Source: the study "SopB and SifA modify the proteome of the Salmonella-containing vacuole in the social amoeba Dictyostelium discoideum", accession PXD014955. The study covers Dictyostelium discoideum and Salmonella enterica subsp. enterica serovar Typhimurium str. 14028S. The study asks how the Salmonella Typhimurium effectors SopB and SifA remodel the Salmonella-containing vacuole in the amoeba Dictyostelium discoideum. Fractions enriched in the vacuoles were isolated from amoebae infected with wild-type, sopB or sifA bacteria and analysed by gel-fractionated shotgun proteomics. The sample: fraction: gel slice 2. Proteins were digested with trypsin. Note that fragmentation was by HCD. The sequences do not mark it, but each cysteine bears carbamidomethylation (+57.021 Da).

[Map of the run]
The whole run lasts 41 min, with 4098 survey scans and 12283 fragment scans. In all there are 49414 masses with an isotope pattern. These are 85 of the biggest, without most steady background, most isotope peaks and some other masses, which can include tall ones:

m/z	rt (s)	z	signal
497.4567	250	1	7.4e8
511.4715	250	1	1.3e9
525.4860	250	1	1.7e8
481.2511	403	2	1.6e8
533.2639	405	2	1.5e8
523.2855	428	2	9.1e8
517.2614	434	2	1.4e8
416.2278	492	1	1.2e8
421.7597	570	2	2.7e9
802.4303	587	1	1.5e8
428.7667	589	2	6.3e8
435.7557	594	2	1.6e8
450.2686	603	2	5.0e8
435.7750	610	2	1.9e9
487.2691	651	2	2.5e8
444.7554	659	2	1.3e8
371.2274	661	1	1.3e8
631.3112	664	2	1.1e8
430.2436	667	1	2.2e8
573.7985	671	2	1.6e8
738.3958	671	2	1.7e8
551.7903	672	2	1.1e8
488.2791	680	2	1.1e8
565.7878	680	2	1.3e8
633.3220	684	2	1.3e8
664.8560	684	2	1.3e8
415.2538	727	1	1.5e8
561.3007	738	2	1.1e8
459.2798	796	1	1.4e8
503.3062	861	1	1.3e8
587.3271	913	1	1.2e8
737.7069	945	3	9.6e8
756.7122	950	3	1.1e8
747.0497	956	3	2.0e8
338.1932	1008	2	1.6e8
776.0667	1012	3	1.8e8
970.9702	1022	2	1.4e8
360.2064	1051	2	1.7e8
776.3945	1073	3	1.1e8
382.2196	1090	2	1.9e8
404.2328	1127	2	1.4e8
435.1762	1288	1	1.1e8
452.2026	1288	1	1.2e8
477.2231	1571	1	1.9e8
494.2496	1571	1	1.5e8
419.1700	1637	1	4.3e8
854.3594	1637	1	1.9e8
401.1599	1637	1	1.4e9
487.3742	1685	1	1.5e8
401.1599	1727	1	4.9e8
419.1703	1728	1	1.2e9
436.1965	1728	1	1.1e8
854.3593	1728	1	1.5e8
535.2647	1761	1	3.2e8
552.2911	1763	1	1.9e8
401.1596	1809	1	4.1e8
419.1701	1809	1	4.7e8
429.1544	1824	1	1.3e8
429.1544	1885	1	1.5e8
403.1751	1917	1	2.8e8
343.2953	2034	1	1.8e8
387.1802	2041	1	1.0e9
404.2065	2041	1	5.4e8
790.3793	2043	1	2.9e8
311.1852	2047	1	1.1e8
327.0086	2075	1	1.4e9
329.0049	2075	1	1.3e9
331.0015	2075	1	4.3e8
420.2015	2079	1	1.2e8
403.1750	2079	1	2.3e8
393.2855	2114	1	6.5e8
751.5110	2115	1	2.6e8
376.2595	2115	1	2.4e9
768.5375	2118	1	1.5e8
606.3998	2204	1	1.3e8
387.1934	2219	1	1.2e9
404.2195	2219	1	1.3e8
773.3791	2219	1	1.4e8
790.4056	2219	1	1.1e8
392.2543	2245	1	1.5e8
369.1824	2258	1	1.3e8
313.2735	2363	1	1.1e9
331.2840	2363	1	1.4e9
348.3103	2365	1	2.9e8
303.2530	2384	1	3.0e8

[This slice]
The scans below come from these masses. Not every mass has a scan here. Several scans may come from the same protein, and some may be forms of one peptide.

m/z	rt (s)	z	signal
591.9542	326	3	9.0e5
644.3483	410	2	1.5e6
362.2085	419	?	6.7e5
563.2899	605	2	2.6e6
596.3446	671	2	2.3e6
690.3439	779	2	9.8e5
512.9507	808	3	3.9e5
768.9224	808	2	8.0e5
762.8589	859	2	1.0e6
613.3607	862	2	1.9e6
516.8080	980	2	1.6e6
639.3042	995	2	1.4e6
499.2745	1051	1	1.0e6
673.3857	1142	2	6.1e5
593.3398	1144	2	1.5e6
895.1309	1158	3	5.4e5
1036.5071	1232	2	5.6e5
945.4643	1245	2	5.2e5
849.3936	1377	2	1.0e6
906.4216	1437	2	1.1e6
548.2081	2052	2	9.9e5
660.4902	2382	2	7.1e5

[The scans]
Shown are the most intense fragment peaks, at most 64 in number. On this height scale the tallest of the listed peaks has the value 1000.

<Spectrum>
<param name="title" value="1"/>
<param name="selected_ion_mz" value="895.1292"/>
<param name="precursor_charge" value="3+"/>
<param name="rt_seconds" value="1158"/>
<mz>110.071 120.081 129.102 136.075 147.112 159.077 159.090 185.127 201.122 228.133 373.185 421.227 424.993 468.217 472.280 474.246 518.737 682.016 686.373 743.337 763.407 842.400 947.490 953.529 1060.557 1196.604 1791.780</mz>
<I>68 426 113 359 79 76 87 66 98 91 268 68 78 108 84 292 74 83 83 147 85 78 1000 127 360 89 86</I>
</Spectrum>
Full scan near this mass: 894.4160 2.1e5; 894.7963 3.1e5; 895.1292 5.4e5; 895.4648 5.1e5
Annotated peaks: y1 +K (147.112) | y8 (947.490) | y8^2 (474.246) | b2 +IA (185.127) | b5 +SLS (472.280) | b7 +YQ (763.407) | y1-H2O (129.102) | int AS (159.077) | int SL (201.122) | int PNQQ (468.217) | imm. F (120.081) | imm. Y (136.075)
Ranked matches:
1. IASLSYQPNSDFVTVIPNQQGYLK as its M+1 isotope [55%]

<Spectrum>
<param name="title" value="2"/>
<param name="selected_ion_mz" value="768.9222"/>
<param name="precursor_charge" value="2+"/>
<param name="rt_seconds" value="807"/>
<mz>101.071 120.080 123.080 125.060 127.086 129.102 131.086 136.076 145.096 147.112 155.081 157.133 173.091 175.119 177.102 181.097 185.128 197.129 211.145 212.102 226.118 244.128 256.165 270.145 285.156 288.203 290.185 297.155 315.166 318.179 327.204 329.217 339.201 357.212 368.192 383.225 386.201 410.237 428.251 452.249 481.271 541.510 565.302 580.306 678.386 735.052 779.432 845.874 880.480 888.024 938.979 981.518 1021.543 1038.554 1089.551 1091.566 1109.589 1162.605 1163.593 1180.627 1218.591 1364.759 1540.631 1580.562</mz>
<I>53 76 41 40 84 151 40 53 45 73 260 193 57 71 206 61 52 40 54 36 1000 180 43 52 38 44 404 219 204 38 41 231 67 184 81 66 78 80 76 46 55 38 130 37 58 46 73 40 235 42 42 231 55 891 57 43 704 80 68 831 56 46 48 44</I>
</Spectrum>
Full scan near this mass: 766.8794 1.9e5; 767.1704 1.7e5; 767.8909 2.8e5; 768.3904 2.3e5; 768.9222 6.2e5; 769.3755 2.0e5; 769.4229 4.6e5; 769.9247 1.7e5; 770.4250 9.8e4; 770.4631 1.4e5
Annotated peaks: y1 +R (175.119) | y2 +I (288.203) | y4 +NY (565.302) | y5 +I (678.386) | y6 +T (779.432) | y7 +T (880.480) | y8 +T (981.518) | y9 +G (1038.554) | y10 +A (1109.589) | y11 +A (1180.627) | y13 +AI (1364.759) | b2 +AT (173.091) | b3 +A (244.128) | b4 +I (357.212) | b5 +A (428.251) | y9-NH3 (1021.543) | y10-H2O (1091.566) | y11-H2O (1162.605) | y11-NH3 (1163.593) | b2-H2O (155.081) | b3-H2O (226.118) | b4-H2O (339.201) | b5-H2O (410.237) | b6-H2O (481.271) | a2 (145.096) | a4 (329.217) | int AI-CO (157.133) | int AI (185.128) | int AIA (256.165) | int AIAA (327.204) | imm. Y (136.076)
Ranked matches:
1. ATAIAAGTTTINYIR [99%]

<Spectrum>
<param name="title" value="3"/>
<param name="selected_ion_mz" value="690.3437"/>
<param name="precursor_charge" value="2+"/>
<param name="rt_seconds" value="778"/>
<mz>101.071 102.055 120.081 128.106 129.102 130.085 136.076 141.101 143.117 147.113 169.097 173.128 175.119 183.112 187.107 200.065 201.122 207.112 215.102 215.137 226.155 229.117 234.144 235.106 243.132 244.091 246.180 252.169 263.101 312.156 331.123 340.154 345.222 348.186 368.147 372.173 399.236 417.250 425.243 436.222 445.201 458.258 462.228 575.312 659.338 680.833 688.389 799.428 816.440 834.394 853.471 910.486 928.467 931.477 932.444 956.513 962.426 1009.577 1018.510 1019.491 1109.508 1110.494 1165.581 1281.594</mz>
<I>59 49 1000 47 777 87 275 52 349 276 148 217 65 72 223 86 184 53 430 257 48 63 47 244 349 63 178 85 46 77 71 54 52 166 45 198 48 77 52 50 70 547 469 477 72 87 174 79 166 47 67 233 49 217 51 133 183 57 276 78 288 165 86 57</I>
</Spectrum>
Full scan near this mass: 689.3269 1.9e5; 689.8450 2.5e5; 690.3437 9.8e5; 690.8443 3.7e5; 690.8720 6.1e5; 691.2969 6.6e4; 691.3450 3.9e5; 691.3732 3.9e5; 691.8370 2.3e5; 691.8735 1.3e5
Annotated peaks: y1 +K (147.113) | y2 +S (234.144) | y3 +N (348.186) | y4 +N (462.228) | y5 +I (575.312) | y6 +I (688.389) | y8 +DQ (931.477) | y9 +S (1018.510) | y10 +F (1165.581) | b2 +VD (215.102) | y1-H2O (129.102) | y1-NH3 (130.085) | y4-NH3 (445.201) | y7-NH3 (799.428) | a2 (187.107) | int SDQ (331.123) | imm. Q (101.071) | imm. F (120.081)
Ranked matches:
1. VDFSDQIINNSK [99%]

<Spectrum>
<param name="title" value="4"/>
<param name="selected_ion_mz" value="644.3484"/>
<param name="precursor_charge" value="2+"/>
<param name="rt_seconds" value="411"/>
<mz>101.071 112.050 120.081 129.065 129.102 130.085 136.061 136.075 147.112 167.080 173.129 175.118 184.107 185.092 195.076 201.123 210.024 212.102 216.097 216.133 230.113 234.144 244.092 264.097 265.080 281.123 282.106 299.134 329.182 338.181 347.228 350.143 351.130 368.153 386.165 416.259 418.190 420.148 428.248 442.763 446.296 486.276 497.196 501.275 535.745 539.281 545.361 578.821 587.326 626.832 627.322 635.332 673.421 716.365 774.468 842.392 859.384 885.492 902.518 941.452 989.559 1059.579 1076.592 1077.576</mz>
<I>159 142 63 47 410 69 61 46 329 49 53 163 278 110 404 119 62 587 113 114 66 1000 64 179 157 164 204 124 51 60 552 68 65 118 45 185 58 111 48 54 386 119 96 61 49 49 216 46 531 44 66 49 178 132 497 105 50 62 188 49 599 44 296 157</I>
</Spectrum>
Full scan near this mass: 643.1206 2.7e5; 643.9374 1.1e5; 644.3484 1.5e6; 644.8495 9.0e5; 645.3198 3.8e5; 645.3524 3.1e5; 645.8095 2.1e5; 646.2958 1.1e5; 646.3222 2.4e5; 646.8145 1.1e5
Annotated peaks: y1 +K (147.112) | y2 +S (234.144) | y3 +I (347.228) | y4 +V (446.296) | y5 +V (545.361) | y6 +Q (673.421) | y7 +T (774.468) | y8 +Q (902.518) | y9 +S (989.559) | y10 +S (1076.592) | y11^2 +P (587.326) | b2 +NP (212.102) | b3 +S (299.134) | b4 +S (386.165) | b8 (842.392) | y1-H2O (129.102) | y1-NH3 (130.085) | y2-H2O (216.133) | y8-NH3 (885.492) | y8-H2O^2 (442.763) | y9-H2O^2 (486.276) | b2-NH3 (195.076) | b3-H2O (281.123) | b3-NH3 (282.106) | b4-H2O (368.153) | b5-NH3 (497.196) | a2 (184.107) | int PS-H2O (167.080) | int IS-CO (173.129) | int PS (185.092) | int IS (201.123) | int SQ (216.097) | int QT (230.113) | int TQV (329.182) | int TQVV (428.248) | imm. Q (101.071)
Ranked matches:
1. NPSSQTQVVISK [99%]

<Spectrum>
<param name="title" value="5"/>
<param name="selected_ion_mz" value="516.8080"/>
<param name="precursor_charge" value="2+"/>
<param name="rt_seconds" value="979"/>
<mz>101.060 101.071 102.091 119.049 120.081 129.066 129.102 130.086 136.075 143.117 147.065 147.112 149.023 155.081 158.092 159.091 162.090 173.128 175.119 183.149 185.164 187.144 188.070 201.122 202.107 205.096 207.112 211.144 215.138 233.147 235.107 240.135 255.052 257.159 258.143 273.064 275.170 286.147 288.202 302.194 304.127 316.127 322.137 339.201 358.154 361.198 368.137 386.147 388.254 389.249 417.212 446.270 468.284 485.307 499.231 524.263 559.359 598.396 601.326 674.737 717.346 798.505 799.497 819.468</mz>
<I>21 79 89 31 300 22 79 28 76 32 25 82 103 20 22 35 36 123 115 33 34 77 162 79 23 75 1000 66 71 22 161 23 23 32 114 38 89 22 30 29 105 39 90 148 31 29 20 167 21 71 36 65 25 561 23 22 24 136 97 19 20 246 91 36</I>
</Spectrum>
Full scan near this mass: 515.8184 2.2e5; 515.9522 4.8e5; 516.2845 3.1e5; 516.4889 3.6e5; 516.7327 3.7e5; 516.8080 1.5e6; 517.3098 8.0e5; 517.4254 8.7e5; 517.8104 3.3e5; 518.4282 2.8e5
Annotated peaks: y1 +K (147.112) | y2 +Q (275.170) | y3 +L (388.254) | y4 +P (485.307) | y5 +L (598.396) | y7 +SL (798.505) | b2 +SF (235.107) | b3 +S (322.137) | y1-H2O (129.102) | y1-NH3 (130.086) | y2-H2O (257.159) | y2-NH3 (258.143) | y4-NH3 (468.284) | b3-H2O (304.127) | b4-H2O (417.212) | a2 (207.112) | int SL-CO (173.128) | int LP-CO (183.149) | int SL (201.122) | int LP (211.144) | int PLQ (339.201) | imm. Q (101.071) | imm. F (120.081)
Ranked matches:
1. SFSLLPLQK [99%]

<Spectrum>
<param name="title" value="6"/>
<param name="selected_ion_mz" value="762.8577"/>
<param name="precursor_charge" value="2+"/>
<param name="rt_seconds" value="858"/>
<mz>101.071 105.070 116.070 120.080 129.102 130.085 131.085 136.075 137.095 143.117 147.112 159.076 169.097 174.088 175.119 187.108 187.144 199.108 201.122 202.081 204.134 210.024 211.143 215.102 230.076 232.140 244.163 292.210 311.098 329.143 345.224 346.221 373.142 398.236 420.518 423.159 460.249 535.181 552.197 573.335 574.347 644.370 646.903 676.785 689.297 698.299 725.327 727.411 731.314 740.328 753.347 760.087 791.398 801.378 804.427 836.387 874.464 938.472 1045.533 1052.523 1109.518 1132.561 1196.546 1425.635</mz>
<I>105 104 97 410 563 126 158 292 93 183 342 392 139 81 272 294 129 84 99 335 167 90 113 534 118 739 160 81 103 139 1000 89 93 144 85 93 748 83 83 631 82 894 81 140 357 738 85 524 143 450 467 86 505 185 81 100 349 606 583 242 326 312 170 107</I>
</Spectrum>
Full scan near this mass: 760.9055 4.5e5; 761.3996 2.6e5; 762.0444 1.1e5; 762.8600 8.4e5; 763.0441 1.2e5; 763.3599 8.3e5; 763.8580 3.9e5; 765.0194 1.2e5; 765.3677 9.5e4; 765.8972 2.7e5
Annotated peaks: y1 +R (175.119) | y2 +G (232.140) | y3 +L (345.224) | y4 +D (460.249) | y5 +L (573.335) | y6 +A (644.370) | y7 +M[+15.9949] (791.398) | y8 +F (938.472) | y9 +N (1052.523) | y13 (1425.635) | b2 +VD (215.102) | b3 +N (329.143) | y7-CH4SO (727.411) | y10-CH4SO (1045.533) | a2 (187.108) | int NS-CO (174.088) | int NS (202.081) | int DN (230.076) | imm. F (120.080)
Ranked matches:
1. VDNSGNFM[+15.9949]ALDLGR [99%]

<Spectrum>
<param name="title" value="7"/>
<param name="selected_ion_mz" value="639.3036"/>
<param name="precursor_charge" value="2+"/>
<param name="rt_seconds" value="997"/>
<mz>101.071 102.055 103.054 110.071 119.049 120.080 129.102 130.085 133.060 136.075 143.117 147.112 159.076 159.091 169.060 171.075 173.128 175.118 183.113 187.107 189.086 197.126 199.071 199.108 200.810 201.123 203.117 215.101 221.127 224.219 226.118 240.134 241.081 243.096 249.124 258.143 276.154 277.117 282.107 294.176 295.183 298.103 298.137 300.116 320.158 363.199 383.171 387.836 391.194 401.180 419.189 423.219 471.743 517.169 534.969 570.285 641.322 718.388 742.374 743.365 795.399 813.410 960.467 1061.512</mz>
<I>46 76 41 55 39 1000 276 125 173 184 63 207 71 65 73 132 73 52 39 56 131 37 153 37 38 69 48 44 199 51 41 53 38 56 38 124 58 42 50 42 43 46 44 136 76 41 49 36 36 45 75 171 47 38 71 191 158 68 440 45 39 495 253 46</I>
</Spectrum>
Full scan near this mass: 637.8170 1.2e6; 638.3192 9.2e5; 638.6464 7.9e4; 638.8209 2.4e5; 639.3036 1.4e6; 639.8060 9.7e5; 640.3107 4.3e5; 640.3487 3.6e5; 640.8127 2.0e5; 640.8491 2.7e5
Annotated peaks: y1 +K (147.112) | y2 +E (276.154) | y3 +F (423.219) | y4 +F (570.285) | y5 +A (641.322) | y6 +T (742.374) | y7 +A (813.410) | y8 +F (960.467) | y9 +T (1061.512) | y1-H2O (129.102) | y1-NH3 (130.085) | y2-H2O (258.143) | y7-H2O (795.399) | y8-H2O^2 (471.743) | b2-H2O (199.071) | b3-H2O (300.116) | a1 (102.055) | a2 (189.086) | int FE (277.117) | int TFA (320.158) | int FATA (391.194) | imm. F (120.080)
Ranked matches:
1. ESTFATAFFEK [99%]

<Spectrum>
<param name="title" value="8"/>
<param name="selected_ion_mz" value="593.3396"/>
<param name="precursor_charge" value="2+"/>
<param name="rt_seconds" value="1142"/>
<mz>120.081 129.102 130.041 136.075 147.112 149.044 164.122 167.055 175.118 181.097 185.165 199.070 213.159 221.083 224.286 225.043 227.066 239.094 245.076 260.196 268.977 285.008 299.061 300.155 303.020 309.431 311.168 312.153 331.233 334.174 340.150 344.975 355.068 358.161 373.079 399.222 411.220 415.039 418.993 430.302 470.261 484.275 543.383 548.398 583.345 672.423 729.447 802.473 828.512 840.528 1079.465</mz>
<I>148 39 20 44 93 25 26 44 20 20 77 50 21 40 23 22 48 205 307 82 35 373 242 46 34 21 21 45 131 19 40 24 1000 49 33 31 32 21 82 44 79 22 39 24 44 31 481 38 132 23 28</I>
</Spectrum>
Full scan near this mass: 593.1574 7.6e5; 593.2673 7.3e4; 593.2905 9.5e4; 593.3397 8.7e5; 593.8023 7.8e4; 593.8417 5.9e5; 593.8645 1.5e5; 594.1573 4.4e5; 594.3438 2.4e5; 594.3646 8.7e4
Annotated peaks: y1 +K (147.112) | y2 +L (260.196) | y3 +A (331.233) | y4 +V (430.302) | y5 +L (543.383) | y6 +E (672.423) | y7 +G (729.447) | y8 +V (828.512) | b2 +ED (245.076) | b3 +L (358.161) | y1-H2O (129.102) | b2-H2O (227.066) | b3-H2O (340.150) | int GEL (300.155) | int LVGE (399.222)
Ranked matches:
1. EDLVGELVALK [99%]

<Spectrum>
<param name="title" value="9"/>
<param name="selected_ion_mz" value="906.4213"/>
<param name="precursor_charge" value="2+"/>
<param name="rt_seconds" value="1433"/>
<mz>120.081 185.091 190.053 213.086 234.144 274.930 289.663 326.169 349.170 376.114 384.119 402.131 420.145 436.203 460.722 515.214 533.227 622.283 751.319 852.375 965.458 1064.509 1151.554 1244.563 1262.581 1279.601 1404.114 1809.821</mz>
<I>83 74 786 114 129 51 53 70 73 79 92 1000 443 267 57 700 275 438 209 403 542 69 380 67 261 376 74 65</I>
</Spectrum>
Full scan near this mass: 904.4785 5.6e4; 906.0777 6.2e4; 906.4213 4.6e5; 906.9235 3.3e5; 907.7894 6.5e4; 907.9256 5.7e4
Annotated peaks: y2 +SK (234.144) | y3 +D (349.170) | y4 +S (436.203) | y5 +W (622.283) | y6 +E (751.319) | y7 +T (852.375) | y8 +I (965.458) | y9 +V (1064.509) | y10 +S (1151.554) | y11 +Q (1279.601) | b1 +[+42.0106]-M[+15.9949] (190.053) | b3 +ET (420.145) | b4 +I (533.227) | y11-NH3 (1262.581) | b3-H2O (402.131) | b4-H2O (515.214)
Ranked matches:
1. [+42.0106]-M[+15.9949]ETIQSVITEWSDSK [99%]

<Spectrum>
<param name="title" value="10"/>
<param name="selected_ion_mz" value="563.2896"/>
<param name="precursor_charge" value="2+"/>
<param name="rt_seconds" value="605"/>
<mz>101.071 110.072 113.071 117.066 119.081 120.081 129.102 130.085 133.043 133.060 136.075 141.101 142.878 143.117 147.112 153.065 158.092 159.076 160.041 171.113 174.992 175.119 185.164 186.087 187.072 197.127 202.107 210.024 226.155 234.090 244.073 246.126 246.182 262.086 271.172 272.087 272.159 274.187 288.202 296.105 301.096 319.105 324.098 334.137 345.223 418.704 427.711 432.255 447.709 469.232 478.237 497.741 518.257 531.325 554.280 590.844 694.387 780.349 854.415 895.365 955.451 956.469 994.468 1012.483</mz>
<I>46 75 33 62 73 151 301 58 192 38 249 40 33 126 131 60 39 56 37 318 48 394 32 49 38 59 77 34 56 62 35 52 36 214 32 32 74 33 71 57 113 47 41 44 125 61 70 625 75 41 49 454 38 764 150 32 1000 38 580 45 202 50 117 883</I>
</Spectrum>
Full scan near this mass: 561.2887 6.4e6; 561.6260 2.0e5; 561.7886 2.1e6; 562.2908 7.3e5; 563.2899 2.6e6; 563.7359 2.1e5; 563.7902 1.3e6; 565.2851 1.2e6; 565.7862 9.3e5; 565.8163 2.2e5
Annotated peaks: y1 +R (175.119) | y2 +V (274.187) | y3 +A (345.223) | y4 +S (432.255) | y5 +V (531.325) | y6 +Y (694.387) | y7 +C (854.415) | y7^2 (427.711) | y8 +T (955.451) | y8^2 (478.237) | y9 +G (1012.483) | b2 +IG (171.113) | b3 +T (272.159) | y1-NH3 (158.092) | y7-H2O^2 (418.704) | y8-H2O^2 (469.232) | y9-H2O (994.468) | y9-H2O^2 (497.741) | a2 (143.117) | parent-H2O^2 (554.280) | int GT (159.076) | int TC-CO (234.090) | int TC-H2O (244.073) | int TC (262.086) | int CY-CO (296.105) | int GTC-H2O (301.096) | int GTC (319.105) | int CY (324.098) | imm. C(cam) (133.043) | imm. Y (136.075)
Ranked matches:
1. IGTCYVSAVR [99%]

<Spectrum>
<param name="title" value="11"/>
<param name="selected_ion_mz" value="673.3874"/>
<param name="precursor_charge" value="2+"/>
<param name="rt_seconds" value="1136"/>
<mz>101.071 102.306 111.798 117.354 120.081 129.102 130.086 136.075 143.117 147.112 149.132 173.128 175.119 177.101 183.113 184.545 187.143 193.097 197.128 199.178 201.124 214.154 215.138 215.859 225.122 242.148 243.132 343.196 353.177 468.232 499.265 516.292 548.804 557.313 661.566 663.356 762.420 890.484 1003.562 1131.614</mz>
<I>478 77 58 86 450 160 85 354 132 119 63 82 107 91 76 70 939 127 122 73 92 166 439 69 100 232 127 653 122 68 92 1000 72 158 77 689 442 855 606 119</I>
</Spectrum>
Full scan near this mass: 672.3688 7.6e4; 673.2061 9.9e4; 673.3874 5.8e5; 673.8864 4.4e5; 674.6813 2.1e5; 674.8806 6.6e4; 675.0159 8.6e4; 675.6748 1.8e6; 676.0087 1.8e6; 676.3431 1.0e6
Annotated peaks: y1 +R (175.119) | y4 +PPF (516.292) | y5 +F (663.356) | y6 +V (762.420) | y7 +Q (890.484) | y8 +I (1003.562) | y9 +Q (1131.614) | b2 +TI (215.138) | b3 +Q (343.196) | y4-NH3 (499.265) | b2-H2O (197.128) | a2 (187.143) | int IQ-CO (214.154) | int IQ (242.148) | imm. Q (101.071) | imm. F (120.081)
Ranked matches:
1. TIQIQVFPPFR [99%]

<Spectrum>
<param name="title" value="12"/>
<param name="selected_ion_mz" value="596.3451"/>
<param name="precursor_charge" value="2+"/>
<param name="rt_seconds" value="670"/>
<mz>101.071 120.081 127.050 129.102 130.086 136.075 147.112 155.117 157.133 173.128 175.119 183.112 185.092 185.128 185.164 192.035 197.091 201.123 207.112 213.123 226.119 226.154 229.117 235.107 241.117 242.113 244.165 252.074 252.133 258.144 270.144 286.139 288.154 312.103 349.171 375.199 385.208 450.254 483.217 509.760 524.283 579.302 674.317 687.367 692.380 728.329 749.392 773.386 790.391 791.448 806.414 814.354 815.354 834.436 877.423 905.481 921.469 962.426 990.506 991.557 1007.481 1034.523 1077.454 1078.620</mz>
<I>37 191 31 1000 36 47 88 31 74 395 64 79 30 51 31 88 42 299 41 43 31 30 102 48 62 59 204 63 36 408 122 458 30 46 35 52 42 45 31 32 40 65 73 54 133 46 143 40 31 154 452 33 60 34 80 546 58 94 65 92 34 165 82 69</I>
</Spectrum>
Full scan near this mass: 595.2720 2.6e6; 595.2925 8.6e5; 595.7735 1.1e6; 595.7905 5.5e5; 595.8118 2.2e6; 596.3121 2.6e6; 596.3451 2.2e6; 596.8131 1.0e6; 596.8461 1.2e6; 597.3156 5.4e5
Annotated peaks: y1 +K (147.112) | y4 +TTT (450.254) | y5 +E (579.302) | y6 +I (692.380) | y7 +V (791.448) | y9 +SI (991.557) | b2 +IS (201.123) | b3 +S (288.154) | y1-H2O (129.102) | y1-NH3 (130.086) | b2-H2O (183.112) | b3-H2O (270.144) | a2 (173.128)
Ranked matches:
1. ISSIVIETTTK [99%]

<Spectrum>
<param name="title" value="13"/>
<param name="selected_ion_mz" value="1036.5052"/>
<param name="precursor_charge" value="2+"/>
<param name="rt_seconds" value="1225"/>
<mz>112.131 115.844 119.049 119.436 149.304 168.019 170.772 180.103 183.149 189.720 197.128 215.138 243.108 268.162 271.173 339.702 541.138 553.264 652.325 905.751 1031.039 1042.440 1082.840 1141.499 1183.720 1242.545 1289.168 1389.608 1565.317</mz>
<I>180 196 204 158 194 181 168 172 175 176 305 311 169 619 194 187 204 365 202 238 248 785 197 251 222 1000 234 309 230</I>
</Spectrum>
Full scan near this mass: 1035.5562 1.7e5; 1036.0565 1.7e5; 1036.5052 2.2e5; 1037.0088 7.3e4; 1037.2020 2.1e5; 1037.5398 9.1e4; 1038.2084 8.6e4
Annotated peaks: y5 (553.264) | y6 +V (652.325) | y9 +CET (1042.440) | y10 +V (1141.499) | y11 +T (1242.545) | y12 +F (1389.608) | b2 +IT (215.138) | b2-H2O (197.128) | b3-H2O (268.162)
Ranked matches:
1. ITAEGPLFTVCETVSGFDK as its M+1 isotope [90%]

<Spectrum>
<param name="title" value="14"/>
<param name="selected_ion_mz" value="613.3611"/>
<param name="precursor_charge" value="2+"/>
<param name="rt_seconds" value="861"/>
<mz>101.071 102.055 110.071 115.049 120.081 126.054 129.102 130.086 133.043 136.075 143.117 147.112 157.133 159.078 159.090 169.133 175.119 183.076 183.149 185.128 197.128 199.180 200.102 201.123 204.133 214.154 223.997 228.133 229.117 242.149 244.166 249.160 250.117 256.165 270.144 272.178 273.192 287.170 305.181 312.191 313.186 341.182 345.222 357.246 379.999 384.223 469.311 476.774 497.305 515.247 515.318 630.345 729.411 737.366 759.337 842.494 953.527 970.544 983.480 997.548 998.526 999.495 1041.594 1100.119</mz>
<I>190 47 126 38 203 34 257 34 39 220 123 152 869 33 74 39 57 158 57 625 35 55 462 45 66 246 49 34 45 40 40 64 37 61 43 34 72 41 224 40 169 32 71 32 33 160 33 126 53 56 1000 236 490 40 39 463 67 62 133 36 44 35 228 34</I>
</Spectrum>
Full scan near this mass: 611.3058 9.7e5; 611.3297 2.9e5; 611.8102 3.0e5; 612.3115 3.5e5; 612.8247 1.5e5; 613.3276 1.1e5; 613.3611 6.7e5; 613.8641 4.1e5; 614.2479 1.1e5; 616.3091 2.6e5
Annotated peaks: y1 +K (147.112) | y2 +G (204.133) | y3 +T (305.181) | y5 +PI (515.318) | y6 +D (630.345) | y7 +V (729.411) | y8 +I (842.494) | y9 +Q (970.544) | y10 +A (1041.594) | b2 +AI (185.128) | b3 +A (256.165) | b4 +Q (384.223) | b5 +I (497.305) | y1-H2O (129.102) | y1-NH3 (130.086) | y3-H2O (287.170) | y9-NH3 (953.527) | y9-H2O^2 (476.774) | a2 (157.133) | a5 (469.311) | int TG (159.078) | int AQ (200.102) | int QI-CO (214.154) | int QI (242.149) | int PIT (312.191) | int IAQ (313.186) | imm. Q (101.071)
Ranked matches:
1. AIAQIVDPITGK [99%]

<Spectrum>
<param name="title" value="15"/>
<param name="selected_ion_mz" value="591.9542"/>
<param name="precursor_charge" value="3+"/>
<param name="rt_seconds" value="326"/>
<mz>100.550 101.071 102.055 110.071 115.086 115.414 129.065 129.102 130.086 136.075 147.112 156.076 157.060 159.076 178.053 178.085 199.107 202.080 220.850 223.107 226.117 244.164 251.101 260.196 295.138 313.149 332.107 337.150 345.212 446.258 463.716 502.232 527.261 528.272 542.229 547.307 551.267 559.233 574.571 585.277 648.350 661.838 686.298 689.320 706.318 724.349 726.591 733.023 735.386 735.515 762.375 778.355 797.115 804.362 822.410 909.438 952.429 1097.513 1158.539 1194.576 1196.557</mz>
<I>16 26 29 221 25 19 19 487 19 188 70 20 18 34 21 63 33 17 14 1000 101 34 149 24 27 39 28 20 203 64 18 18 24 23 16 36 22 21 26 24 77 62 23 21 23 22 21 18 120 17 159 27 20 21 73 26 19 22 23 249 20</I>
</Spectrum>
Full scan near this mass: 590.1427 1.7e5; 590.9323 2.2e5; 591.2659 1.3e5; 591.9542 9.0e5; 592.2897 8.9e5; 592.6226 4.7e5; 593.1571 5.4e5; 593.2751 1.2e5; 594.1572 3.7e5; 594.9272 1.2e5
Annotated peaks: y1 +K (147.112) | y3 +PT (345.212) | y4 +T (446.258) | y5 +T (547.307) | y6 +T (648.350) | y7 +S (735.386) | y8 +S (822.410) | y9 +S (909.438) | y11 +TS (1097.513) | y12 +P (1194.576) | y13^2 +K (661.838) | y15^2 +SN (762.375) | b2 +SY (251.101) | b7 (778.355) | b9 +SS (952.429) | y1-H2O (129.102) | y1-NH3 (130.086) | b14-H2O^2 (706.318) | a2 (223.107) | int PT (199.107) | int SN (202.080) | imm. Y (136.075)
Ranked matches:
1. SYSNKPTSSSSTTTPTK [99%]

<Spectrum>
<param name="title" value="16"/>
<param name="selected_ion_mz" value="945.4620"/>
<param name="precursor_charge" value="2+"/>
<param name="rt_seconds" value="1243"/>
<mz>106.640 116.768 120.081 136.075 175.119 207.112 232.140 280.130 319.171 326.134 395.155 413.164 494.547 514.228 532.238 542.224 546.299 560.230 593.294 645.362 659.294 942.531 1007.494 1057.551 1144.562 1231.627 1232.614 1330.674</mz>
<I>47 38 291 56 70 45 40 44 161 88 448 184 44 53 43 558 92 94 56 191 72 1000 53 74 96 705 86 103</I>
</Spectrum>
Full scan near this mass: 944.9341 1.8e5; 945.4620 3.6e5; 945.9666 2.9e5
Annotated peaks: y1 +R (175.119) | y2 +G (232.140) | y3 +S (319.171) | y5 +NL (546.299) | y6 +V (645.362) | y9 +PSI (942.531) | y10 +D (1057.551) | y12 +SS (1231.627) | y13 +V (1330.674) | b3 +[-17.0265]-QDV (326.134) | b4 +S (413.164) | b5 +F (560.230) | b6 +V (659.294) | b4-H2O (395.155) | b5-H2O (542.224) | a5 (532.238) | imm. F (120.081)
Ranked matches:
1. [-17.0265]-QDVSFVSSDPSIVNLSGR [99%]

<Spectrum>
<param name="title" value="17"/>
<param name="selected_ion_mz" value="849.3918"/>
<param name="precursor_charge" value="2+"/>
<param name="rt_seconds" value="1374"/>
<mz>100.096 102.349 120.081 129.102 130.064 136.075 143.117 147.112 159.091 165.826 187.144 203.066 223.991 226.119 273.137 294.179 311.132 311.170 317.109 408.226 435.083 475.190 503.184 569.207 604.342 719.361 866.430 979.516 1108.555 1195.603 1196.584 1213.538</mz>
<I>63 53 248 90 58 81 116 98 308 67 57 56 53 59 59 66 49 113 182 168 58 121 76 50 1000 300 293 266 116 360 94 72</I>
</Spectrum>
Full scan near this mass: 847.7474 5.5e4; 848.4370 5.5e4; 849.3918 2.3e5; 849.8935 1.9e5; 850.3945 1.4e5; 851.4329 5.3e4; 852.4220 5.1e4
Annotated peaks: y1 +K (147.112) | y2 +F (294.179) | y3 +N (408.226) | y5 +PV (604.342) | y6 +D (719.361) | y7 +F (866.430) | y8 +L (979.516) | y9 +E (1108.555) | y10 +S (1195.603) | b2 +DS (203.066) | b3 +N (317.109) | b4 +W (503.184) | y1-H2O (129.102) | a4 (475.190) | int PVN (311.170) | imm. F (120.081) | imm. W (159.091)
Ranked matches:
1. DSNWSELFDPVNFK [99%]

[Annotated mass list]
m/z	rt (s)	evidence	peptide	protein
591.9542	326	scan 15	SYSNKPTSSSSTTTPTK	DDB_G0272012
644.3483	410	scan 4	NPSSQTQVVISK	nup210
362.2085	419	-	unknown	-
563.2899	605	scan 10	IGTCYVSAVR	nup210
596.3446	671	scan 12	ISSIVIETTTK	nup210
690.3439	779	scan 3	VDFSDQIINNSK	nup210
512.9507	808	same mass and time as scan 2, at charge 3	ATAIAAGTTTINYIR	nup210
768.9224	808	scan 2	ATAIAAGTTTINYIR	nup210
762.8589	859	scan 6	VDNSGNFM[+15.9949]ALDLGR	nup210
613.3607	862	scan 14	AIAQIVDPITGK	nup210
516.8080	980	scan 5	SFSLLPLQK	nup210
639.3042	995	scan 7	ESTFATAFFEK	nup210
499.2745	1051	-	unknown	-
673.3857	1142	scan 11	TIQIQVFPPFR	nup210
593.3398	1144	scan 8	EDLVGELVALK	nup210
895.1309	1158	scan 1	IASLSYQPNSDFVTVIPNQQGYLK as its M+1 isotope (uncertain)	nup210, if the peptide is right
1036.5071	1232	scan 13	ITAEGPLFTVCETVSGFDK as its M+1 isotope	DDB_G0272012
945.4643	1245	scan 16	[-17.0265]-QDVSFVSSDPSIVNLSGR	nup210
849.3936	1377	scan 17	DSNWSELFDPVNFK	DDB_G0272012
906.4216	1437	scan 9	[+42.0106]-M[+15.9949]ETIQSVITEWSDSK	DDB_G0272012
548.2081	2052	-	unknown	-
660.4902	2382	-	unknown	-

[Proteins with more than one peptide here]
- Scans 2, 3, 4, 5, 6, 7, 8, 10, 11, 12, 14 and 16: 12 peptides of Nucleoporin 210 (nup210, Q54IS9). These scans cover residues 157-167, 320-333, 627-635, 1144-1154, 1180-1208, 1216-1227, 1413-1422, 1590-1616, 1622-1633 and 1669-1679 of its 1916 residues. Scan 1 may belong here too.
- Scans 9, 13, 15 and 17: 4 peptides of Putative fatty acid elongase DDB_G0272012 (DDB_G0272012, Q86JM5). These scans cover residues 1-15, 27-40, 110-128 and 275-291 of its 296 residues.